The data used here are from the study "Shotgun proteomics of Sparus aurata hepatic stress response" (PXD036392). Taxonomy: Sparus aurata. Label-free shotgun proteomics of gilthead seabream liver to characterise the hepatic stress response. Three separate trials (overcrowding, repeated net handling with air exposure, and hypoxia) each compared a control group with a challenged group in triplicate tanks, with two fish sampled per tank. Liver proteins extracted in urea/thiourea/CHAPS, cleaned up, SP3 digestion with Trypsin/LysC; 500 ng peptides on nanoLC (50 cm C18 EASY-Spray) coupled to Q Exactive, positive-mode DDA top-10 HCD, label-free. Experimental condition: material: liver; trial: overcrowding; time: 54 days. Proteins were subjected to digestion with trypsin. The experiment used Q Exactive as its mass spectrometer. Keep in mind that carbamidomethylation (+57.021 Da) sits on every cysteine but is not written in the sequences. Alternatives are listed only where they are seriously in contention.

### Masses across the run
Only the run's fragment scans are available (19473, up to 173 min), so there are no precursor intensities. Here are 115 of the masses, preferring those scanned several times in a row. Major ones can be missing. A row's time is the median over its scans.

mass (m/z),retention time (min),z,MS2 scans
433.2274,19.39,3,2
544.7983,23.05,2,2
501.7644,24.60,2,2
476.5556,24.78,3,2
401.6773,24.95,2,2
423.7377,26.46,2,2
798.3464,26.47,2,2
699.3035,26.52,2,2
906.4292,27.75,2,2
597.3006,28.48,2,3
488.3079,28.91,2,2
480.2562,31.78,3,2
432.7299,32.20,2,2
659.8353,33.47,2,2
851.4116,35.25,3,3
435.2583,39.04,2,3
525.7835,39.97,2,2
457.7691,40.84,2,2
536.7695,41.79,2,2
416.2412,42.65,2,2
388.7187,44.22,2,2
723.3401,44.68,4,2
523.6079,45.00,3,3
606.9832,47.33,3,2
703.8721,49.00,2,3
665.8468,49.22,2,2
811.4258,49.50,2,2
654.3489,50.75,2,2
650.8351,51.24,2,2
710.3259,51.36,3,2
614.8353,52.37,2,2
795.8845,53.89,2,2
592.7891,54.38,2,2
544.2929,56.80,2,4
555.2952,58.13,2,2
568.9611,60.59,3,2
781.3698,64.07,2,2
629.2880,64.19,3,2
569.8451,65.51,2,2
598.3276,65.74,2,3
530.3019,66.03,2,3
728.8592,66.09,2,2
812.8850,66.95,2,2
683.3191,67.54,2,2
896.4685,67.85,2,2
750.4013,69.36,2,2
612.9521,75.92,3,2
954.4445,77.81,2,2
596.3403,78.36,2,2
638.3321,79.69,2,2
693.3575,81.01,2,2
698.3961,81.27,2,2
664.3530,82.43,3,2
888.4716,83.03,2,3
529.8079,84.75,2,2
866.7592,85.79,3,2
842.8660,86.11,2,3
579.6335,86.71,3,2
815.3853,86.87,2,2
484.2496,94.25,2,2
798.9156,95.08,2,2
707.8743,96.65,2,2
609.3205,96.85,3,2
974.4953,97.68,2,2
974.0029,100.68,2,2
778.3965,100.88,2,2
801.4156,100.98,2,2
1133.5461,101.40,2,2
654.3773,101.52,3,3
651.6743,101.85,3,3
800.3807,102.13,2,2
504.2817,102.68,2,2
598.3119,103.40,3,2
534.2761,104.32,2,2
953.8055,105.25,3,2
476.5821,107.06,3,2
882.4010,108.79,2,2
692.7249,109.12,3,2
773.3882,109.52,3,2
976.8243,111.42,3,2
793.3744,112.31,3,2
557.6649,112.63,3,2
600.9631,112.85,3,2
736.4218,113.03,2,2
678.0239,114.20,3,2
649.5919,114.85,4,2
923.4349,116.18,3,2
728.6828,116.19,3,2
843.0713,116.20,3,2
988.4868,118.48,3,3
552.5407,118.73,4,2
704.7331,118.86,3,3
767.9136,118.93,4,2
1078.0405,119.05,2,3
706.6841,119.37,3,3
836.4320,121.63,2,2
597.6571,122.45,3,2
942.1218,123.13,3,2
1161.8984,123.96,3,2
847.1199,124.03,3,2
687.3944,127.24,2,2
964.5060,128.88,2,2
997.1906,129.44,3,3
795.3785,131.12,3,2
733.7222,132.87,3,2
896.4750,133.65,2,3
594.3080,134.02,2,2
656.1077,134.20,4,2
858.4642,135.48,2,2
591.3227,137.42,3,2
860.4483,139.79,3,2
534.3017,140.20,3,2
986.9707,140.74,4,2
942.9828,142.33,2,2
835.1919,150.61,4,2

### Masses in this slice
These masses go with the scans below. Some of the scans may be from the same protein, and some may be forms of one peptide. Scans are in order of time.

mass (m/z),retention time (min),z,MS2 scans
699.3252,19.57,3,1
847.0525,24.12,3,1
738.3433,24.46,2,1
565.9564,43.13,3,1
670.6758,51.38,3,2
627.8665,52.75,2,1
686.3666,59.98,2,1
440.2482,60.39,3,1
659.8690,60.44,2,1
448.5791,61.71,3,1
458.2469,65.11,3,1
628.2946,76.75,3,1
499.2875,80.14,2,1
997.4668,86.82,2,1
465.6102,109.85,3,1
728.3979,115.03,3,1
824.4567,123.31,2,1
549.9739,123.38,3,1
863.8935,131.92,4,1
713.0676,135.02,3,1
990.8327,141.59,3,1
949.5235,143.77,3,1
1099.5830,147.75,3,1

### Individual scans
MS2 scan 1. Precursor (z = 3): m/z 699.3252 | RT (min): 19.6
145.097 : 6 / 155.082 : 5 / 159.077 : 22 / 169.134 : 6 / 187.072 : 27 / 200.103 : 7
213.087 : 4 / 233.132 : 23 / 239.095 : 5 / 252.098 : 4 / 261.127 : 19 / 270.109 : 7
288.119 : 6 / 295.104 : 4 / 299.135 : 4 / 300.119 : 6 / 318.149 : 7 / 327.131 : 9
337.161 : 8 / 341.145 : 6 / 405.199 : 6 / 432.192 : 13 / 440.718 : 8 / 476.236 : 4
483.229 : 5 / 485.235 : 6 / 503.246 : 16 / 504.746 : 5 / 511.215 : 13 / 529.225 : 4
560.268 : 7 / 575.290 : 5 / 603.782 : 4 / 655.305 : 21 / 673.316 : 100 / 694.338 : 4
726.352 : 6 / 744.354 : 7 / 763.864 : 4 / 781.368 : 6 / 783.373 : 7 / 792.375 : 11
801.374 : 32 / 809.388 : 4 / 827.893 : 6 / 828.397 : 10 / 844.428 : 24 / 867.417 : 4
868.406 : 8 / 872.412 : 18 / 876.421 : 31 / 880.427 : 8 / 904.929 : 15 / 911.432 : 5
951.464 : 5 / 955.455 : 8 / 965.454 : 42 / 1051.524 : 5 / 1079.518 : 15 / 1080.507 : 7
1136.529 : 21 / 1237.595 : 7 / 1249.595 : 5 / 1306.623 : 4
Identified fragments: none made
Shortlist: unknown

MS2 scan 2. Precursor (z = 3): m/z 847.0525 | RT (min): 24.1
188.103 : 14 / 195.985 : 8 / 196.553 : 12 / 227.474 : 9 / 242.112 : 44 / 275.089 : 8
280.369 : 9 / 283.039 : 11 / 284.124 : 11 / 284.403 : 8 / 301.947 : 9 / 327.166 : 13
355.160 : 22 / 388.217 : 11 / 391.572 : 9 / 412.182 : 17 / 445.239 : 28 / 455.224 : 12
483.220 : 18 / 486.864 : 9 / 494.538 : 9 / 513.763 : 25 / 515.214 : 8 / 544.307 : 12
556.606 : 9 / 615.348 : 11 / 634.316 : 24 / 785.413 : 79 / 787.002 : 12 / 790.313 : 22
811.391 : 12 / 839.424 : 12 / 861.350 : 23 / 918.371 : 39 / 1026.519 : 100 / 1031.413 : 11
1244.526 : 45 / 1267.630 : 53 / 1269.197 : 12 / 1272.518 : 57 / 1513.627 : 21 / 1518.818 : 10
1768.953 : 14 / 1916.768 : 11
Identified fragments:
388.217 → y4
445.239 → y5 +G
544.307 → y6 +V
615.348 → y7 +A
785.413 → y9 +P(ox)G
1026.519 → y12 +P(ox)GA
513.763 → y12^2
1267.630 → y15 +P(ox)GA
634.316 → y15^2
811.391 → y19^2
515.214 → b5
790.313 → b8 +SGM
861.350 → b9 +A
918.371 → b10 +G
1031.413 → b11 +P(ox)
1272.518 → b14 +P(ox)GA
1513.627 → b17 +P(ox)GA
839.424 → y10-17
1244.526 → a14
242.112 → internal AGP(ox)
284.124 → internal GP(ox)P(ox)
355.160 → internal AGP(ox)P(ox)
412.182 → internal P(ox)GAP(ox)G
483.220 → internal P(ox)GAP(ox)GA
Shortlist:
1) GDRGESGMAGP(ox)P(ox)GAP(ox)GAP(ox)GAP(ox)GAVGPSGK | toss-up

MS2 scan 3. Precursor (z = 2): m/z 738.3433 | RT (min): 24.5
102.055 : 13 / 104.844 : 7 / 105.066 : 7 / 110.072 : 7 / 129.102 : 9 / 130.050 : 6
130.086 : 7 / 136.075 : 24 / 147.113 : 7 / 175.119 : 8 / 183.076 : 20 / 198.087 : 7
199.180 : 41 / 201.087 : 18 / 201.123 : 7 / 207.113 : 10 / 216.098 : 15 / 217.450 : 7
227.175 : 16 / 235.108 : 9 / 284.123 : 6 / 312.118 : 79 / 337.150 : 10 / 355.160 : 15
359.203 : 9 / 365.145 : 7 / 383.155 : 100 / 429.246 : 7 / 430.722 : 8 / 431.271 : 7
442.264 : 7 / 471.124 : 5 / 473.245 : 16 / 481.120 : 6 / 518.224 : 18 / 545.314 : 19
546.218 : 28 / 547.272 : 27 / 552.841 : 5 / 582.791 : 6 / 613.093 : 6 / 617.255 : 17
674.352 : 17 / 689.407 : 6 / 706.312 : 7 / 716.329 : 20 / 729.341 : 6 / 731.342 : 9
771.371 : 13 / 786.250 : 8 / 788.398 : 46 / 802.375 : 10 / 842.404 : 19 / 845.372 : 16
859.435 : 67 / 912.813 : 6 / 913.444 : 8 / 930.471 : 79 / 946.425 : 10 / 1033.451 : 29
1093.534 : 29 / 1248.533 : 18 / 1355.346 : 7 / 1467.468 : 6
Identified fragments:
147.113 → y1 +K
431.271 → y3 +QR
545.314 → y4 +N
674.352 → y5 +E
788.398 → y6 +N
859.435 → y7 +A
930.471 → y8 +A
1093.534 → y9 +Y
547.272 → y9^2
582.791 → y10^2 +A
183.076 → b2 +(pyro)-QA
312.118 → b3 +E
383.155 → b4 +A
546.218 → b5 +Y
617.255 → b6 +A
129.102 → y1-18
130.086 → y1-17
771.371 → y6-17
842.404 → y7-17
913.444 → y8-17
365.145 → b4-18
284.123 → a3
355.160 → a4
518.224 → a5
729.341 → precursor-18^2
201.087 → internal AE
207.113 → internal AY-28
235.108 → internal AY
102.055 → E immonium
136.075 → Y immonium
Shortlist:
1) (pyro)-QAEAYAANENQRK | very likely
Another precursor seems to contribute: LLSQSTEQDNPSR, charge 2, m/z 737.86; its peaks: y1 175.119, b2 227.175, y3 359.203, b4 442.264, y4 473.245, y6 716.329, y7 845.372, y8 946.425, y9 1033.451

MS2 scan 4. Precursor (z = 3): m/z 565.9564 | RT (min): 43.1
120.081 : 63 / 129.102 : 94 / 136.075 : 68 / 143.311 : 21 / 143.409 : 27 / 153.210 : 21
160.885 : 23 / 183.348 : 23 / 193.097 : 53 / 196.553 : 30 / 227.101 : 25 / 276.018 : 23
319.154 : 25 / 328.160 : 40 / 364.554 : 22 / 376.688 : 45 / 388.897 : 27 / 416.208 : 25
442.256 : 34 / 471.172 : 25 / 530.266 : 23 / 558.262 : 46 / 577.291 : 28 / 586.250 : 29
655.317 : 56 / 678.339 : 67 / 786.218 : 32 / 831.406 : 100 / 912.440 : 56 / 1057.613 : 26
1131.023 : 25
Identified fragments:
831.406 → y7
416.208 → y7^2
558.262 → b5
655.317 → b6 +P
328.160 → b6^2
376.688 → b7^2 +P
129.102 → y1-18
319.154 → b6-18^2
530.266 → a5
471.172 → internal PEED
Shortlist:
1) QSRGEPPLPEEDITK | very likely

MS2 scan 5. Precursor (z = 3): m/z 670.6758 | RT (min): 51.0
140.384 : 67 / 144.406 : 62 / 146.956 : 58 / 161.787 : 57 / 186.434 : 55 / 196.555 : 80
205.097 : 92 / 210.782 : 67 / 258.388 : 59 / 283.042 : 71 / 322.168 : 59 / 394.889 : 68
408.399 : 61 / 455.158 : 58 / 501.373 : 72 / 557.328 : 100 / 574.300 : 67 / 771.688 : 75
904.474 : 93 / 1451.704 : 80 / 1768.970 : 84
Identified fragments:
904.474 → y9
574.300 → y12^2 +GSV
205.097 → b2 +FG
557.328 → y5-17
Shortlist:
1) FGALTSAGSAGSVGSADVEAKK | toss-up

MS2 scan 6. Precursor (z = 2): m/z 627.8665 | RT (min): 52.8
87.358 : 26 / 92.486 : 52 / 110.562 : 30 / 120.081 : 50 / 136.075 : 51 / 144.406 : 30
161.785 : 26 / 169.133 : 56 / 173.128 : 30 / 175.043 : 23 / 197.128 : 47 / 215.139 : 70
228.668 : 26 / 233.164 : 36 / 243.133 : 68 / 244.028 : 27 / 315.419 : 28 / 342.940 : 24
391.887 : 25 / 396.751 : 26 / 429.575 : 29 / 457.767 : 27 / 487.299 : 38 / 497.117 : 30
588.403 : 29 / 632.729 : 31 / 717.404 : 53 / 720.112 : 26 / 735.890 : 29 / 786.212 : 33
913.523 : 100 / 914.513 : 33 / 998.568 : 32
Identified fragments:
487.299 → y4
717.404 → y6 +MV
913.523 → y8 +PV
243.133 → b2 +EI
215.139 → a2
Shortlist:
1) EIVPVMVPSRK | very likely

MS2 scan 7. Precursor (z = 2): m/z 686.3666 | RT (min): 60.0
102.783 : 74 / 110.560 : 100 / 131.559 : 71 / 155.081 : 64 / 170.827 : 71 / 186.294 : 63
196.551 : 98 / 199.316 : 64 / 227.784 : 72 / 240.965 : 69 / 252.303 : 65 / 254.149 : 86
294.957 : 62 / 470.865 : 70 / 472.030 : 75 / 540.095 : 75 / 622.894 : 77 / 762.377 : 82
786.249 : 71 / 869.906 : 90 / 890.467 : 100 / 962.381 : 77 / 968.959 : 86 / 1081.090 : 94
Identified fragments:
762.377 → y6
890.467 → y7 +K
155.081 → b2 +GP
254.149 → b3 +V
Shortlist:
1) GPVEVKVDEFPR | very likely

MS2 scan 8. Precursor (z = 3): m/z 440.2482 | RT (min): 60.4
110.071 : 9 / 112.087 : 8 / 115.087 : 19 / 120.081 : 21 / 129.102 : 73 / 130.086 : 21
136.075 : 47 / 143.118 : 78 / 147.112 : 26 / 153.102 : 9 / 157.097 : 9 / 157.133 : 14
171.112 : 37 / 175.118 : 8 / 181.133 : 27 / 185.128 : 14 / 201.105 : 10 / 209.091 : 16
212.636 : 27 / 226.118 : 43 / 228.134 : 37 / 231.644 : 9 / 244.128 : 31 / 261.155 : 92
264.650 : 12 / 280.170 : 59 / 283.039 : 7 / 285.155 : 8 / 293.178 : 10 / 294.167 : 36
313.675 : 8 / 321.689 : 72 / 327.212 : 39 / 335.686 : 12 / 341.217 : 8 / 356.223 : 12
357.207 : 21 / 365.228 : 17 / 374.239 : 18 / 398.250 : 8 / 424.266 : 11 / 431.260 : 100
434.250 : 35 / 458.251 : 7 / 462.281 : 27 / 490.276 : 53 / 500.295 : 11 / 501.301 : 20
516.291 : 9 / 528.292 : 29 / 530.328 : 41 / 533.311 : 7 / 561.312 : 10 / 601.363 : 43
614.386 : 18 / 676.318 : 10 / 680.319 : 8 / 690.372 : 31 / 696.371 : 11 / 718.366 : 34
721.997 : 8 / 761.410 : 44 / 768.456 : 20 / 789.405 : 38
Identified fragments:
147.112 → y1 +K
261.155 → y2 +N
374.239 → y3 +L
431.260 → y4 +G
530.328 → y5 +V
601.363 → y6 +A
171.112 → b2 +GI
327.212 → b3 +R
490.276 → b4 +Y
294.167 → b5^2 +P
718.366 → b6 +M
789.405 → b7 +A
129.102 → y1-18
130.086 → y1-17
244.128 → y2-17
153.102 → b2-18
143.118 → a2
462.281 → a4
690.372 → a6
761.410 → a7
157.097 → internal VG
228.134 → internal LN
285.155 → internal GLN
341.217 → internal AVGL
112.087 → R-17 immonium
136.075 → Y immonium
Shortlist:
1) GIRYPMAVGLNK | near certain

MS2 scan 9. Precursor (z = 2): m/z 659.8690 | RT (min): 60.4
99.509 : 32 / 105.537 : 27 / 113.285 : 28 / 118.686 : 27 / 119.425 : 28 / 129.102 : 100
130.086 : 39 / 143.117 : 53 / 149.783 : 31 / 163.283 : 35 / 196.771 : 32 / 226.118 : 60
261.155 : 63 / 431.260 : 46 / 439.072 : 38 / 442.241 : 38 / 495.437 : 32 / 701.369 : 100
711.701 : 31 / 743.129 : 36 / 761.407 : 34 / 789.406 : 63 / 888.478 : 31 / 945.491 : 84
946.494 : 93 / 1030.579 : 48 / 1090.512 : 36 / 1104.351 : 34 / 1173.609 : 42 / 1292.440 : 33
Same neutral mass as scan 8, in a different charge state and at about the same time. Shared peaks include that scan's b7, y2 and y4.
Identified fragments:
261.155 → y2 +NK
431.260 → y4 +GL
789.406 → b7
888.478 → b8 +V
945.491 → b9 +G
129.102 → y1-18
130.086 → y1-17
143.117 → a2
761.407 → a7
946.494 → b9 13C
Shortlist:
1) GIRYPMAVGLNK | very likely

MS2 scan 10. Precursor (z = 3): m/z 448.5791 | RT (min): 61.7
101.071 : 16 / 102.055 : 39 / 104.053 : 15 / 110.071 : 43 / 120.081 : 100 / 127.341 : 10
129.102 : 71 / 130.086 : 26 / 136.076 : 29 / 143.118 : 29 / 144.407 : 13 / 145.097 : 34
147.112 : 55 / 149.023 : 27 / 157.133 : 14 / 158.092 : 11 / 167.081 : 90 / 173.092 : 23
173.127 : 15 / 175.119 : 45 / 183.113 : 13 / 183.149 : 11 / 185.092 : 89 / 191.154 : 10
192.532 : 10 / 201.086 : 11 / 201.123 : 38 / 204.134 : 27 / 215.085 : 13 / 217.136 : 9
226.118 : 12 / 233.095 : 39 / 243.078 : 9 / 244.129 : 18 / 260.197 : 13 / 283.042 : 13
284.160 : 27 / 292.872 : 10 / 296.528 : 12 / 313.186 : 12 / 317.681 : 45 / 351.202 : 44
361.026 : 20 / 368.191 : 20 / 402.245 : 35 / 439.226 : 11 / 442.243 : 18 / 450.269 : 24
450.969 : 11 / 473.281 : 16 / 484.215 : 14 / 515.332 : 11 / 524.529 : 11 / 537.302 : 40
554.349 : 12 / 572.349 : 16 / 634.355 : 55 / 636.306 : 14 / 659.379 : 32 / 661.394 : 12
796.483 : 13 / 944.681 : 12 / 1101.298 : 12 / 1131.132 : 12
Identified fragments:
175.119 → y1 +R
402.245 → y3 +LN
515.332 → y4 +I
572.349 → y5 +G
659.379 → y6 +S
173.092 → b2 +TA
244.129 → b3 +A
158.092 → y1-17
226.118 → b3-18
145.097 → a2
102.055 → E immonium
Shortlist:
1) TAAAVAAESGILNR | very likely

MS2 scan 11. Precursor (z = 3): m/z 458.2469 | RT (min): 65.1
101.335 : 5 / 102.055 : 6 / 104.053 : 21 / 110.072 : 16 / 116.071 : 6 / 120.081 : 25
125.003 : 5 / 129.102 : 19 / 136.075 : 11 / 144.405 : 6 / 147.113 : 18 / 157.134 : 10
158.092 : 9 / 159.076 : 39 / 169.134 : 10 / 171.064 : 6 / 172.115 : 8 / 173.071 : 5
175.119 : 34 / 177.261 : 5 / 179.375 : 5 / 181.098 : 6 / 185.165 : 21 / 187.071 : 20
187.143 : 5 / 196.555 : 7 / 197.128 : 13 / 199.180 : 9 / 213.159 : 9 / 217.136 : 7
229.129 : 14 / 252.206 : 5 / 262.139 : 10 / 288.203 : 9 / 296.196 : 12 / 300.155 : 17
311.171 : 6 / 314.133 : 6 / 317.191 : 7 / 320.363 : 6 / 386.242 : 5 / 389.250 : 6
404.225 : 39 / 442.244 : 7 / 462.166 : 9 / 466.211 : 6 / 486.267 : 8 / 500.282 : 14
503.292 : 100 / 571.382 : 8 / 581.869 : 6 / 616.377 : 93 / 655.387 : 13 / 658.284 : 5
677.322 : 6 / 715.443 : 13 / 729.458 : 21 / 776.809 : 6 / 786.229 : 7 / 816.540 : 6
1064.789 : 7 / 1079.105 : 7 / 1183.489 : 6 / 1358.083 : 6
Identified fragments:
175.119 → y1 +R
317.191 → y3 +AA
404.225 → y4 +S
503.292 → y5 +V
616.377 → y6 +I
715.443 → y7 +V
462.166 → b4
658.284 → b6 +PV
158.092 → y1-17
229.129 → y2-17
486.267 → y5-17
159.076 → internal SA
169.134 → internal PV-28
185.165 → internal VI-28
197.128 → internal PV
213.159 → internal VI
296.196 → internal PVV
314.133 → internal SEP
102.055 → E immonium
104.053 → M immonium
Shortlist:
1) MNSEPVVIVSAAR | near certain

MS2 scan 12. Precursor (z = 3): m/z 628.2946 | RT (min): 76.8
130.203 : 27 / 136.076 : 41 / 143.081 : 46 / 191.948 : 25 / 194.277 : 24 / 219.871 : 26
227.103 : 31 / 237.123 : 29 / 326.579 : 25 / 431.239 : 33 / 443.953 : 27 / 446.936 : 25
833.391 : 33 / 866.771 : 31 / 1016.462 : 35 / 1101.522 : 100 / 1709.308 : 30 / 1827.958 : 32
Identified fragments:
431.239 → y3 +HFK
1101.522 → y9
136.076 → Y immonium
Shortlist:
1) STTYDITPEETVDHFK | toss-up

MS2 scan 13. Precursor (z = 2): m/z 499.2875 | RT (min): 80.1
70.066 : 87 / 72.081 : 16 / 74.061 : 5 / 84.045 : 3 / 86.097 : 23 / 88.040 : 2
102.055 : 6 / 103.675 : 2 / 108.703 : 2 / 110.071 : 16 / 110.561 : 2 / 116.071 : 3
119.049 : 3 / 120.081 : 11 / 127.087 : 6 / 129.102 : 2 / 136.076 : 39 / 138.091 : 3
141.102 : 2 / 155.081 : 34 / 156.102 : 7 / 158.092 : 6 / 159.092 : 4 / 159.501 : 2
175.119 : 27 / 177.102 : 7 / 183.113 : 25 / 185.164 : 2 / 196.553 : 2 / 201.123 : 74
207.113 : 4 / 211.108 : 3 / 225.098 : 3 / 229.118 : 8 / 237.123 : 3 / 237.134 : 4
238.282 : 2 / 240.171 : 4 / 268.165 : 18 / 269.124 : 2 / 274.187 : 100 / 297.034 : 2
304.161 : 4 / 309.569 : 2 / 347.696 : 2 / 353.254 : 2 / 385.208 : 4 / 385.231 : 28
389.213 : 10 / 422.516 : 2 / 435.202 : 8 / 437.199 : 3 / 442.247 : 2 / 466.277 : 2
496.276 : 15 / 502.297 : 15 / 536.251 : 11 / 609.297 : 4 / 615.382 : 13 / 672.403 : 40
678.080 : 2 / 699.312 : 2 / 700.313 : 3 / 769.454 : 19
Identified fragments:
175.119 → y1 +R
274.187 → y2 +V
389.213 → y3 +D
502.297 → y4 +L
615.382 → y5 +L
672.403 → y6 +G
769.454 → y7 +P
385.231 → y7^2
229.118 → b2 +EV
496.276 → b5 +PGL
158.092 → y1-17
211.108 → b2-18
102.055 → a1
201.123 → a2
127.087 → internal PG-28
155.081 → internal PG
268.165 → internal PGL
70.066 → P immonium
72.081 → V immonium
84.045 → E-18 immonium
86.097 → L/I immonium
88.040 → D immonium
Shortlist:
1) EVPGLLDVR | near certain
Another precursor seems to contribute: DIVHSGLAYTMER, charge 3, m/z 497.91; its peaks: y2 304.161, y3 435.202, y4 536.251, b6 609.297, y5 699.312

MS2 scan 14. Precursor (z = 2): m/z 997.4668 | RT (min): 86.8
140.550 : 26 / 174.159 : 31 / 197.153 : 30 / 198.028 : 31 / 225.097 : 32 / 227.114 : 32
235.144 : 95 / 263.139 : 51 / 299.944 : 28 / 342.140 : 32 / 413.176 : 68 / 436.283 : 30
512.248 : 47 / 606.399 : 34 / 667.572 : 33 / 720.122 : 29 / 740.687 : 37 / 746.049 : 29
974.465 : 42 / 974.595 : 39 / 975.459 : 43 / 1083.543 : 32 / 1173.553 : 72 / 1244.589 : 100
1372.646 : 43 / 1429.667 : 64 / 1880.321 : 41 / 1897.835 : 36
Identified fragments: none made
Shortlist: unassigned

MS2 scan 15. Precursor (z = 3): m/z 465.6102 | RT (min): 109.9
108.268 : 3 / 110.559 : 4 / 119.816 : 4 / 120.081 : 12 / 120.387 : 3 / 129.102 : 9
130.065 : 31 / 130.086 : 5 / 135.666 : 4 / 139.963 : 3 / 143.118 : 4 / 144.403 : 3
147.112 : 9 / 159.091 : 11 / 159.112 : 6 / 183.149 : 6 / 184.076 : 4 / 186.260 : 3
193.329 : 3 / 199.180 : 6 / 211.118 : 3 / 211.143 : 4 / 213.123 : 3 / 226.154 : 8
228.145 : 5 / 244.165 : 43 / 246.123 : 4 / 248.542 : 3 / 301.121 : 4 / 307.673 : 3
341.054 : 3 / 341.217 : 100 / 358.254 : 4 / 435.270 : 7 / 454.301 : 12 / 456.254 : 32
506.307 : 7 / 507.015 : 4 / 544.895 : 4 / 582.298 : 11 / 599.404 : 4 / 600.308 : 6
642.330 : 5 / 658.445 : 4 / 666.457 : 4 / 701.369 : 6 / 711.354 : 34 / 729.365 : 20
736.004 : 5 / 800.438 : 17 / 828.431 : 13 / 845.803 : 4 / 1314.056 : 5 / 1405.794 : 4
Identified fragments:
147.112 → y1 +K
244.165 → y2 +P
341.217 → y3 +P
454.301 → y4 +L
666.457 → y6 +VL
228.145 → b2 +AR
456.254 → b4 +LD
642.330 → b5 +W
729.365 → b6 +S
828.431 → b7 +V
129.102 → y1-18
130.086 → y1-17
226.154 → y2-18
211.118 → b2-17
711.354 → b6-18
701.369 → a6
800.438 → a7
183.149 → internal LP-28
211.143 → internal LP
159.091 → W immonium
Shortlist:
1) ARLDWSVLLPPK | near certain

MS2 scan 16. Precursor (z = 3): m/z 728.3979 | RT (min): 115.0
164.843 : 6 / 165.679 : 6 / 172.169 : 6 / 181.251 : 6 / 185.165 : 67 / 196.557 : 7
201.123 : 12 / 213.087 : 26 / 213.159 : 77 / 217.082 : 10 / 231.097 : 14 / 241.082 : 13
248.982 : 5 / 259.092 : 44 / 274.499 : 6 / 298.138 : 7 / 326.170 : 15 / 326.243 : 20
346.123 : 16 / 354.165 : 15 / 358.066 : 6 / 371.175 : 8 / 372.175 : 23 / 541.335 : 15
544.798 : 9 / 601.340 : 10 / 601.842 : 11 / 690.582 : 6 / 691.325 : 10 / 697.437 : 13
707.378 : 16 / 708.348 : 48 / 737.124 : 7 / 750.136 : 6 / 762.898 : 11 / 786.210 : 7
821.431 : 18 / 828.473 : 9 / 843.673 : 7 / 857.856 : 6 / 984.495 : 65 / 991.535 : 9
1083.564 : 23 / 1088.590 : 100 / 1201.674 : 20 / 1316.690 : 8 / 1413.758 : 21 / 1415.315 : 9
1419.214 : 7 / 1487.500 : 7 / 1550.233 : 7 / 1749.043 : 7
Identified fragments:
541.335 → y5
697.437 → y6 +R
828.473 → y7 +M
991.535 → y8 +Y
1088.590 → y9 +P
544.798 → y9^2
1201.674 → y10 +L
601.340 → y10^2
1316.690 → y11 +D
1413.758 → y12 +P
707.378 → y12^2
213.159 → b2 +VL
326.243 → b3 +I
762.898 → y13-18^2
185.165 → a2
201.123 → internal VT
213.087 → internal PD
217.082 → internal TD
326.170 → internal PDL
346.123 → internal TDE
601.842 → y10^2 13C
Shortlist:
1) VLIVTDEPDLPYMRPPLSK | near certain

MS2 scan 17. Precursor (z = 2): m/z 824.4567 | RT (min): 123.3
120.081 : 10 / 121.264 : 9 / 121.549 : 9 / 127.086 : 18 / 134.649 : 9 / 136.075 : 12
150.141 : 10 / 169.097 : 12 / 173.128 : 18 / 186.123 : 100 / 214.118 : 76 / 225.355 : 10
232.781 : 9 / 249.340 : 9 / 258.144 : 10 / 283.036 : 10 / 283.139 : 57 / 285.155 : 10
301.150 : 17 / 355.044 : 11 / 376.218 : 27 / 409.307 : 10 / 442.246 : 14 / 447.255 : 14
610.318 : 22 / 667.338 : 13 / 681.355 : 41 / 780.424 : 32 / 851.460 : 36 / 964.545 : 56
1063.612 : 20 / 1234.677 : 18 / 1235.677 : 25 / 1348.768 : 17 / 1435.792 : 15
Identified fragments:
376.218 → y3 +TQK
447.255 → y4 +A
610.318 → y5 +Y
681.355 → y6 +A
780.424 → y7 +V
851.460 → y8 +A
964.545 → y9 +L
1063.612 → y10 +V
1234.677 → y12 +GN
214.118 → b2 +NV
301.150 → b3 +S
258.144 → y2-17
283.139 → b3-18
667.338 → b7-17
186.123 → a2
285.155 → internal LGN
136.075 → Y immonium
1235.677 → y12 13C
Shortlist:
1) NVSLGNVLAVAYATQK | near certain

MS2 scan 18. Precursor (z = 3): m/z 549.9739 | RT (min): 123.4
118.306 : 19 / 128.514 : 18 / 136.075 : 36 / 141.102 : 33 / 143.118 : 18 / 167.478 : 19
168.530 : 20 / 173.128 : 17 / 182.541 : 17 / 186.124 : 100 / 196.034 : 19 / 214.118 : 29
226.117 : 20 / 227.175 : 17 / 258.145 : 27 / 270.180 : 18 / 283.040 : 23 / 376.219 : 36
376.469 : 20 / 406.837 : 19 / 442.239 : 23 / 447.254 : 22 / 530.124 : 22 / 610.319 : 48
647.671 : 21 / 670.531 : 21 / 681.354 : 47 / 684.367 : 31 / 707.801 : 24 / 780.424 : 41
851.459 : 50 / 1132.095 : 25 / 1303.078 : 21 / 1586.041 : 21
Same neutral mass as scan 17, in a different charge state and at about the same time. The peaks in common include that scan's b2, y3, y4, y5, y6, y7 and y8.
Identified fragments:
376.219 → y3 +TQK
447.254 → y4 +A
610.319 → y5 +Y
681.354 → y6 +A
780.424 → y7 +V
851.459 → y8 +A
214.118 → b2 +NV
684.367 → b7
258.145 → y2-17
186.124 → a2
136.075 → Y immonium
Shortlist:
1) NVSLGNVLAVAYATQK | near certain

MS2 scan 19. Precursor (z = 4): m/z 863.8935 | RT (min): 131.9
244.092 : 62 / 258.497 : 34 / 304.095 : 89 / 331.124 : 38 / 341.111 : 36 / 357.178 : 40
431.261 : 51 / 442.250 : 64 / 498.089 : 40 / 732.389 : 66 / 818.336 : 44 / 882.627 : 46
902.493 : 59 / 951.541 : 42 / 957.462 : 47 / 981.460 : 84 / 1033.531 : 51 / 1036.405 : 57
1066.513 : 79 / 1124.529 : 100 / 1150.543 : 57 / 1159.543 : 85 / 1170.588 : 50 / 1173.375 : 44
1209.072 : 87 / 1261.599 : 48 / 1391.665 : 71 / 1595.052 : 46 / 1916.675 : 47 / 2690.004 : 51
Identified fragments:
431.261 → y4
732.389 → y7 +TAE
902.493 → y9 +GI
1033.531 → y10 +M
1170.588 → y11 +H
981.460 → y18^2
1066.513 → y20^2 +GL
1159.543 → y22^2 +AD
1209.072 → y23^2 +V
304.095 → b3 +MGD
818.336 → b8
1036.405 → b10 +SM
1150.543 → y22-18^2
244.092 → internal QD
331.124 → internal QDS
357.178 → internal LQD
Shortlist:
1) MGDASLQDSMVADGLTDAFHGYHMGITAENVAK | very likely

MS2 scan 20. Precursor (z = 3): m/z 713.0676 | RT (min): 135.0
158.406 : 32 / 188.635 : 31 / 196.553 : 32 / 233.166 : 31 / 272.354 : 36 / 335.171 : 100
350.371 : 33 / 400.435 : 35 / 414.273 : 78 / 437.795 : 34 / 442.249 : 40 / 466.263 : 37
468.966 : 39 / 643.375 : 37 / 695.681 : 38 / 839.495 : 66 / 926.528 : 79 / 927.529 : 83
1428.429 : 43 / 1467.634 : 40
Identified fragments:
414.273 → y4
643.375 → y6 +QT
839.495 → y8 +PV
926.528 → y9 +S
466.263 → internal PGPTL
927.529 → y9 13C
Shortlist:
1) ESAFVIPGPTLVSPVQTPIGK | toss-up

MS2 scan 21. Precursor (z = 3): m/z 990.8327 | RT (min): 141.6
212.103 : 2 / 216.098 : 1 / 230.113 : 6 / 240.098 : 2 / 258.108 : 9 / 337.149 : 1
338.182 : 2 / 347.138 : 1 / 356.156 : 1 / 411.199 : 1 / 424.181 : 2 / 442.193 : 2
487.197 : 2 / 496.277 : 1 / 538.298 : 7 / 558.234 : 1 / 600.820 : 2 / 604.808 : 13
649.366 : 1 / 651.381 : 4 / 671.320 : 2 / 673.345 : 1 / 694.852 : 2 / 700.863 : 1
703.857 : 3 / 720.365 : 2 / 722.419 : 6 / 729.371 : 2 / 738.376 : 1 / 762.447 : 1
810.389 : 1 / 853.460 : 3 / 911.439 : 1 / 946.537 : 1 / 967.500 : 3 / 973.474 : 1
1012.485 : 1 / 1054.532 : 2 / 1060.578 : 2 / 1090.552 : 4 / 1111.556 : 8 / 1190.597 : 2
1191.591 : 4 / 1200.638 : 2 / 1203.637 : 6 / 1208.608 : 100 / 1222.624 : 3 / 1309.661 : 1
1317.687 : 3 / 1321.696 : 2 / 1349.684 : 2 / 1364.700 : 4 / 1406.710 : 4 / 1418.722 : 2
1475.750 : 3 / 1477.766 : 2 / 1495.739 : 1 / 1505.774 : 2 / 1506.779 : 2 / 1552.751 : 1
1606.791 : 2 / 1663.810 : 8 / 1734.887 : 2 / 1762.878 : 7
Identified fragments: none made
Shortlist: none found

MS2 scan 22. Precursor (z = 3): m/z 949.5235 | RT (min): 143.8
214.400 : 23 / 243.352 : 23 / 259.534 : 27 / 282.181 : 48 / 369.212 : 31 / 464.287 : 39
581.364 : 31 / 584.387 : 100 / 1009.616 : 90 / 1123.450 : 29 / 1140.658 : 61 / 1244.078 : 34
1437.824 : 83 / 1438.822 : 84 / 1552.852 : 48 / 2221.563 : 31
Identified fragments:
584.387 → y5
1009.616 → y10
1140.658 → y11 +M
1437.824 → y14 +PSI
1552.852 → y15 +D
282.181 → b3 +PLA
369.212 → b4 +S
581.364 → b6 +IV
464.287 → b5-18
1438.822 → y14 13C
Shortlist:
1) PLASIVSWAQAGLDPSIMGTGPIPAIRK | very likely

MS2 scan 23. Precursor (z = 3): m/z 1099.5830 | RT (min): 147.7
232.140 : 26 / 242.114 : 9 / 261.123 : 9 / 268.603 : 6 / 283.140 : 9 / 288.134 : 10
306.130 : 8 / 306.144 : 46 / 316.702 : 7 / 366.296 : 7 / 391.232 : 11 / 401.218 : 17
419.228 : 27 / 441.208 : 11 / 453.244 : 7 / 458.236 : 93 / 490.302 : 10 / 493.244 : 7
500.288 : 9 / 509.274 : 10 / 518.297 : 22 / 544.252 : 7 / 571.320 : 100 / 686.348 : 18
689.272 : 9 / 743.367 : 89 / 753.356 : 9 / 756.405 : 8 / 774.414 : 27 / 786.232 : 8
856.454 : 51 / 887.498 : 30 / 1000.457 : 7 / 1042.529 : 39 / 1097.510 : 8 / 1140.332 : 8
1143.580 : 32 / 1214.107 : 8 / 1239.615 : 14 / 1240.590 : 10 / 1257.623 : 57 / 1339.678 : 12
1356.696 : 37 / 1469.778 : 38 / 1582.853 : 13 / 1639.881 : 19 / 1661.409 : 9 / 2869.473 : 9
Identified fragments: none made
Shortlist: none found

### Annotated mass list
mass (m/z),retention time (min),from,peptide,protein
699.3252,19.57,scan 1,unassigned,-
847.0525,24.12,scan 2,GDRGESGMAGP(ox)P(ox)GAP(ox)GAP(ox)GAP(ox)GAVGPSGK (only a guess),"COL1A1, if the peptide is right"
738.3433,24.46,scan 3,(pyro)-QAEAYAANENQRK,DPP3
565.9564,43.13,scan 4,QSRGEPPLPEEDITK,EIF3H
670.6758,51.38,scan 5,FGALTSAGSAGSVGSADVEAKK (uncertain),"sarnp, if the peptide is right"
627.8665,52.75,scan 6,EIVPVMVPSRK,ACAT2
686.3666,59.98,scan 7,GPVEVKVDEFPR,ACAT2
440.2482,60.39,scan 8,GIRYPMAVGLNK,RPL36
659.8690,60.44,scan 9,GIRYPMAVGLNK,RPL36
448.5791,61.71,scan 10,TAAAVAAESGILNR,SQOR
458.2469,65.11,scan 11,MNSEPVVIVSAAR,ACAT2
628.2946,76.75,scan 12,STTYDITPEETVDHFK (uncertain),"a variant or close relative of ISG15 ubiquitin like modifier (A0A671XAJ7), if the peptide is right"
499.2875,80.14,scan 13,EVPGLLDVR,nceh1a
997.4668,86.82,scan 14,unassigned,-
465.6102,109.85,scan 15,ARLDWSVLLPPK,nceh1a
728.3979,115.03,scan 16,VLIVTDEPDLPYMRPPLSK,AIFM1
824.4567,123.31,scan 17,NVSLGNVLAVAYATQK,DPP3
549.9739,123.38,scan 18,NVSLGNVLAVAYATQK,DPP3
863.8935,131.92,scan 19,MGDASLQDSMVADGLTDAFHGYHMGITAENVAK,ACAT2
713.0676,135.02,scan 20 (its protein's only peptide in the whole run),ESAFVIPGPTLVSPVQTPIGK (uncertain),"NIT1, if the peptide is right (rests on one peptide)"
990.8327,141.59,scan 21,unassigned,-
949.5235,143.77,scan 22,PLASIVSWAQAGLDPSIMGTGPIPAIRK,ACAT2
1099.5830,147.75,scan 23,unassigned,-

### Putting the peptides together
- Scans 3, 17 and 18: 2 peptides of Dipeptidyl peptidase 3 (DPP3, A0A671VN76). These scans cover residues 237-249 and 379-394 of its 699 residues.
- Scans 6, 7, 11, 19 and 22: 5 peptides of Acetyl-CoA acetyltransferase 2 (ACAT2, A0A671V261). These scans cover residues 5-17, 139-171, 203-225 and 278-305 of its 399 residues.
- Scans 13 and 15: 2 peptides of Neutral cholesterol ester hydrolase 1 (nceh1a, A0A671WPV2). These scans cover residues 291-302 and 322-330 of its 415 residues.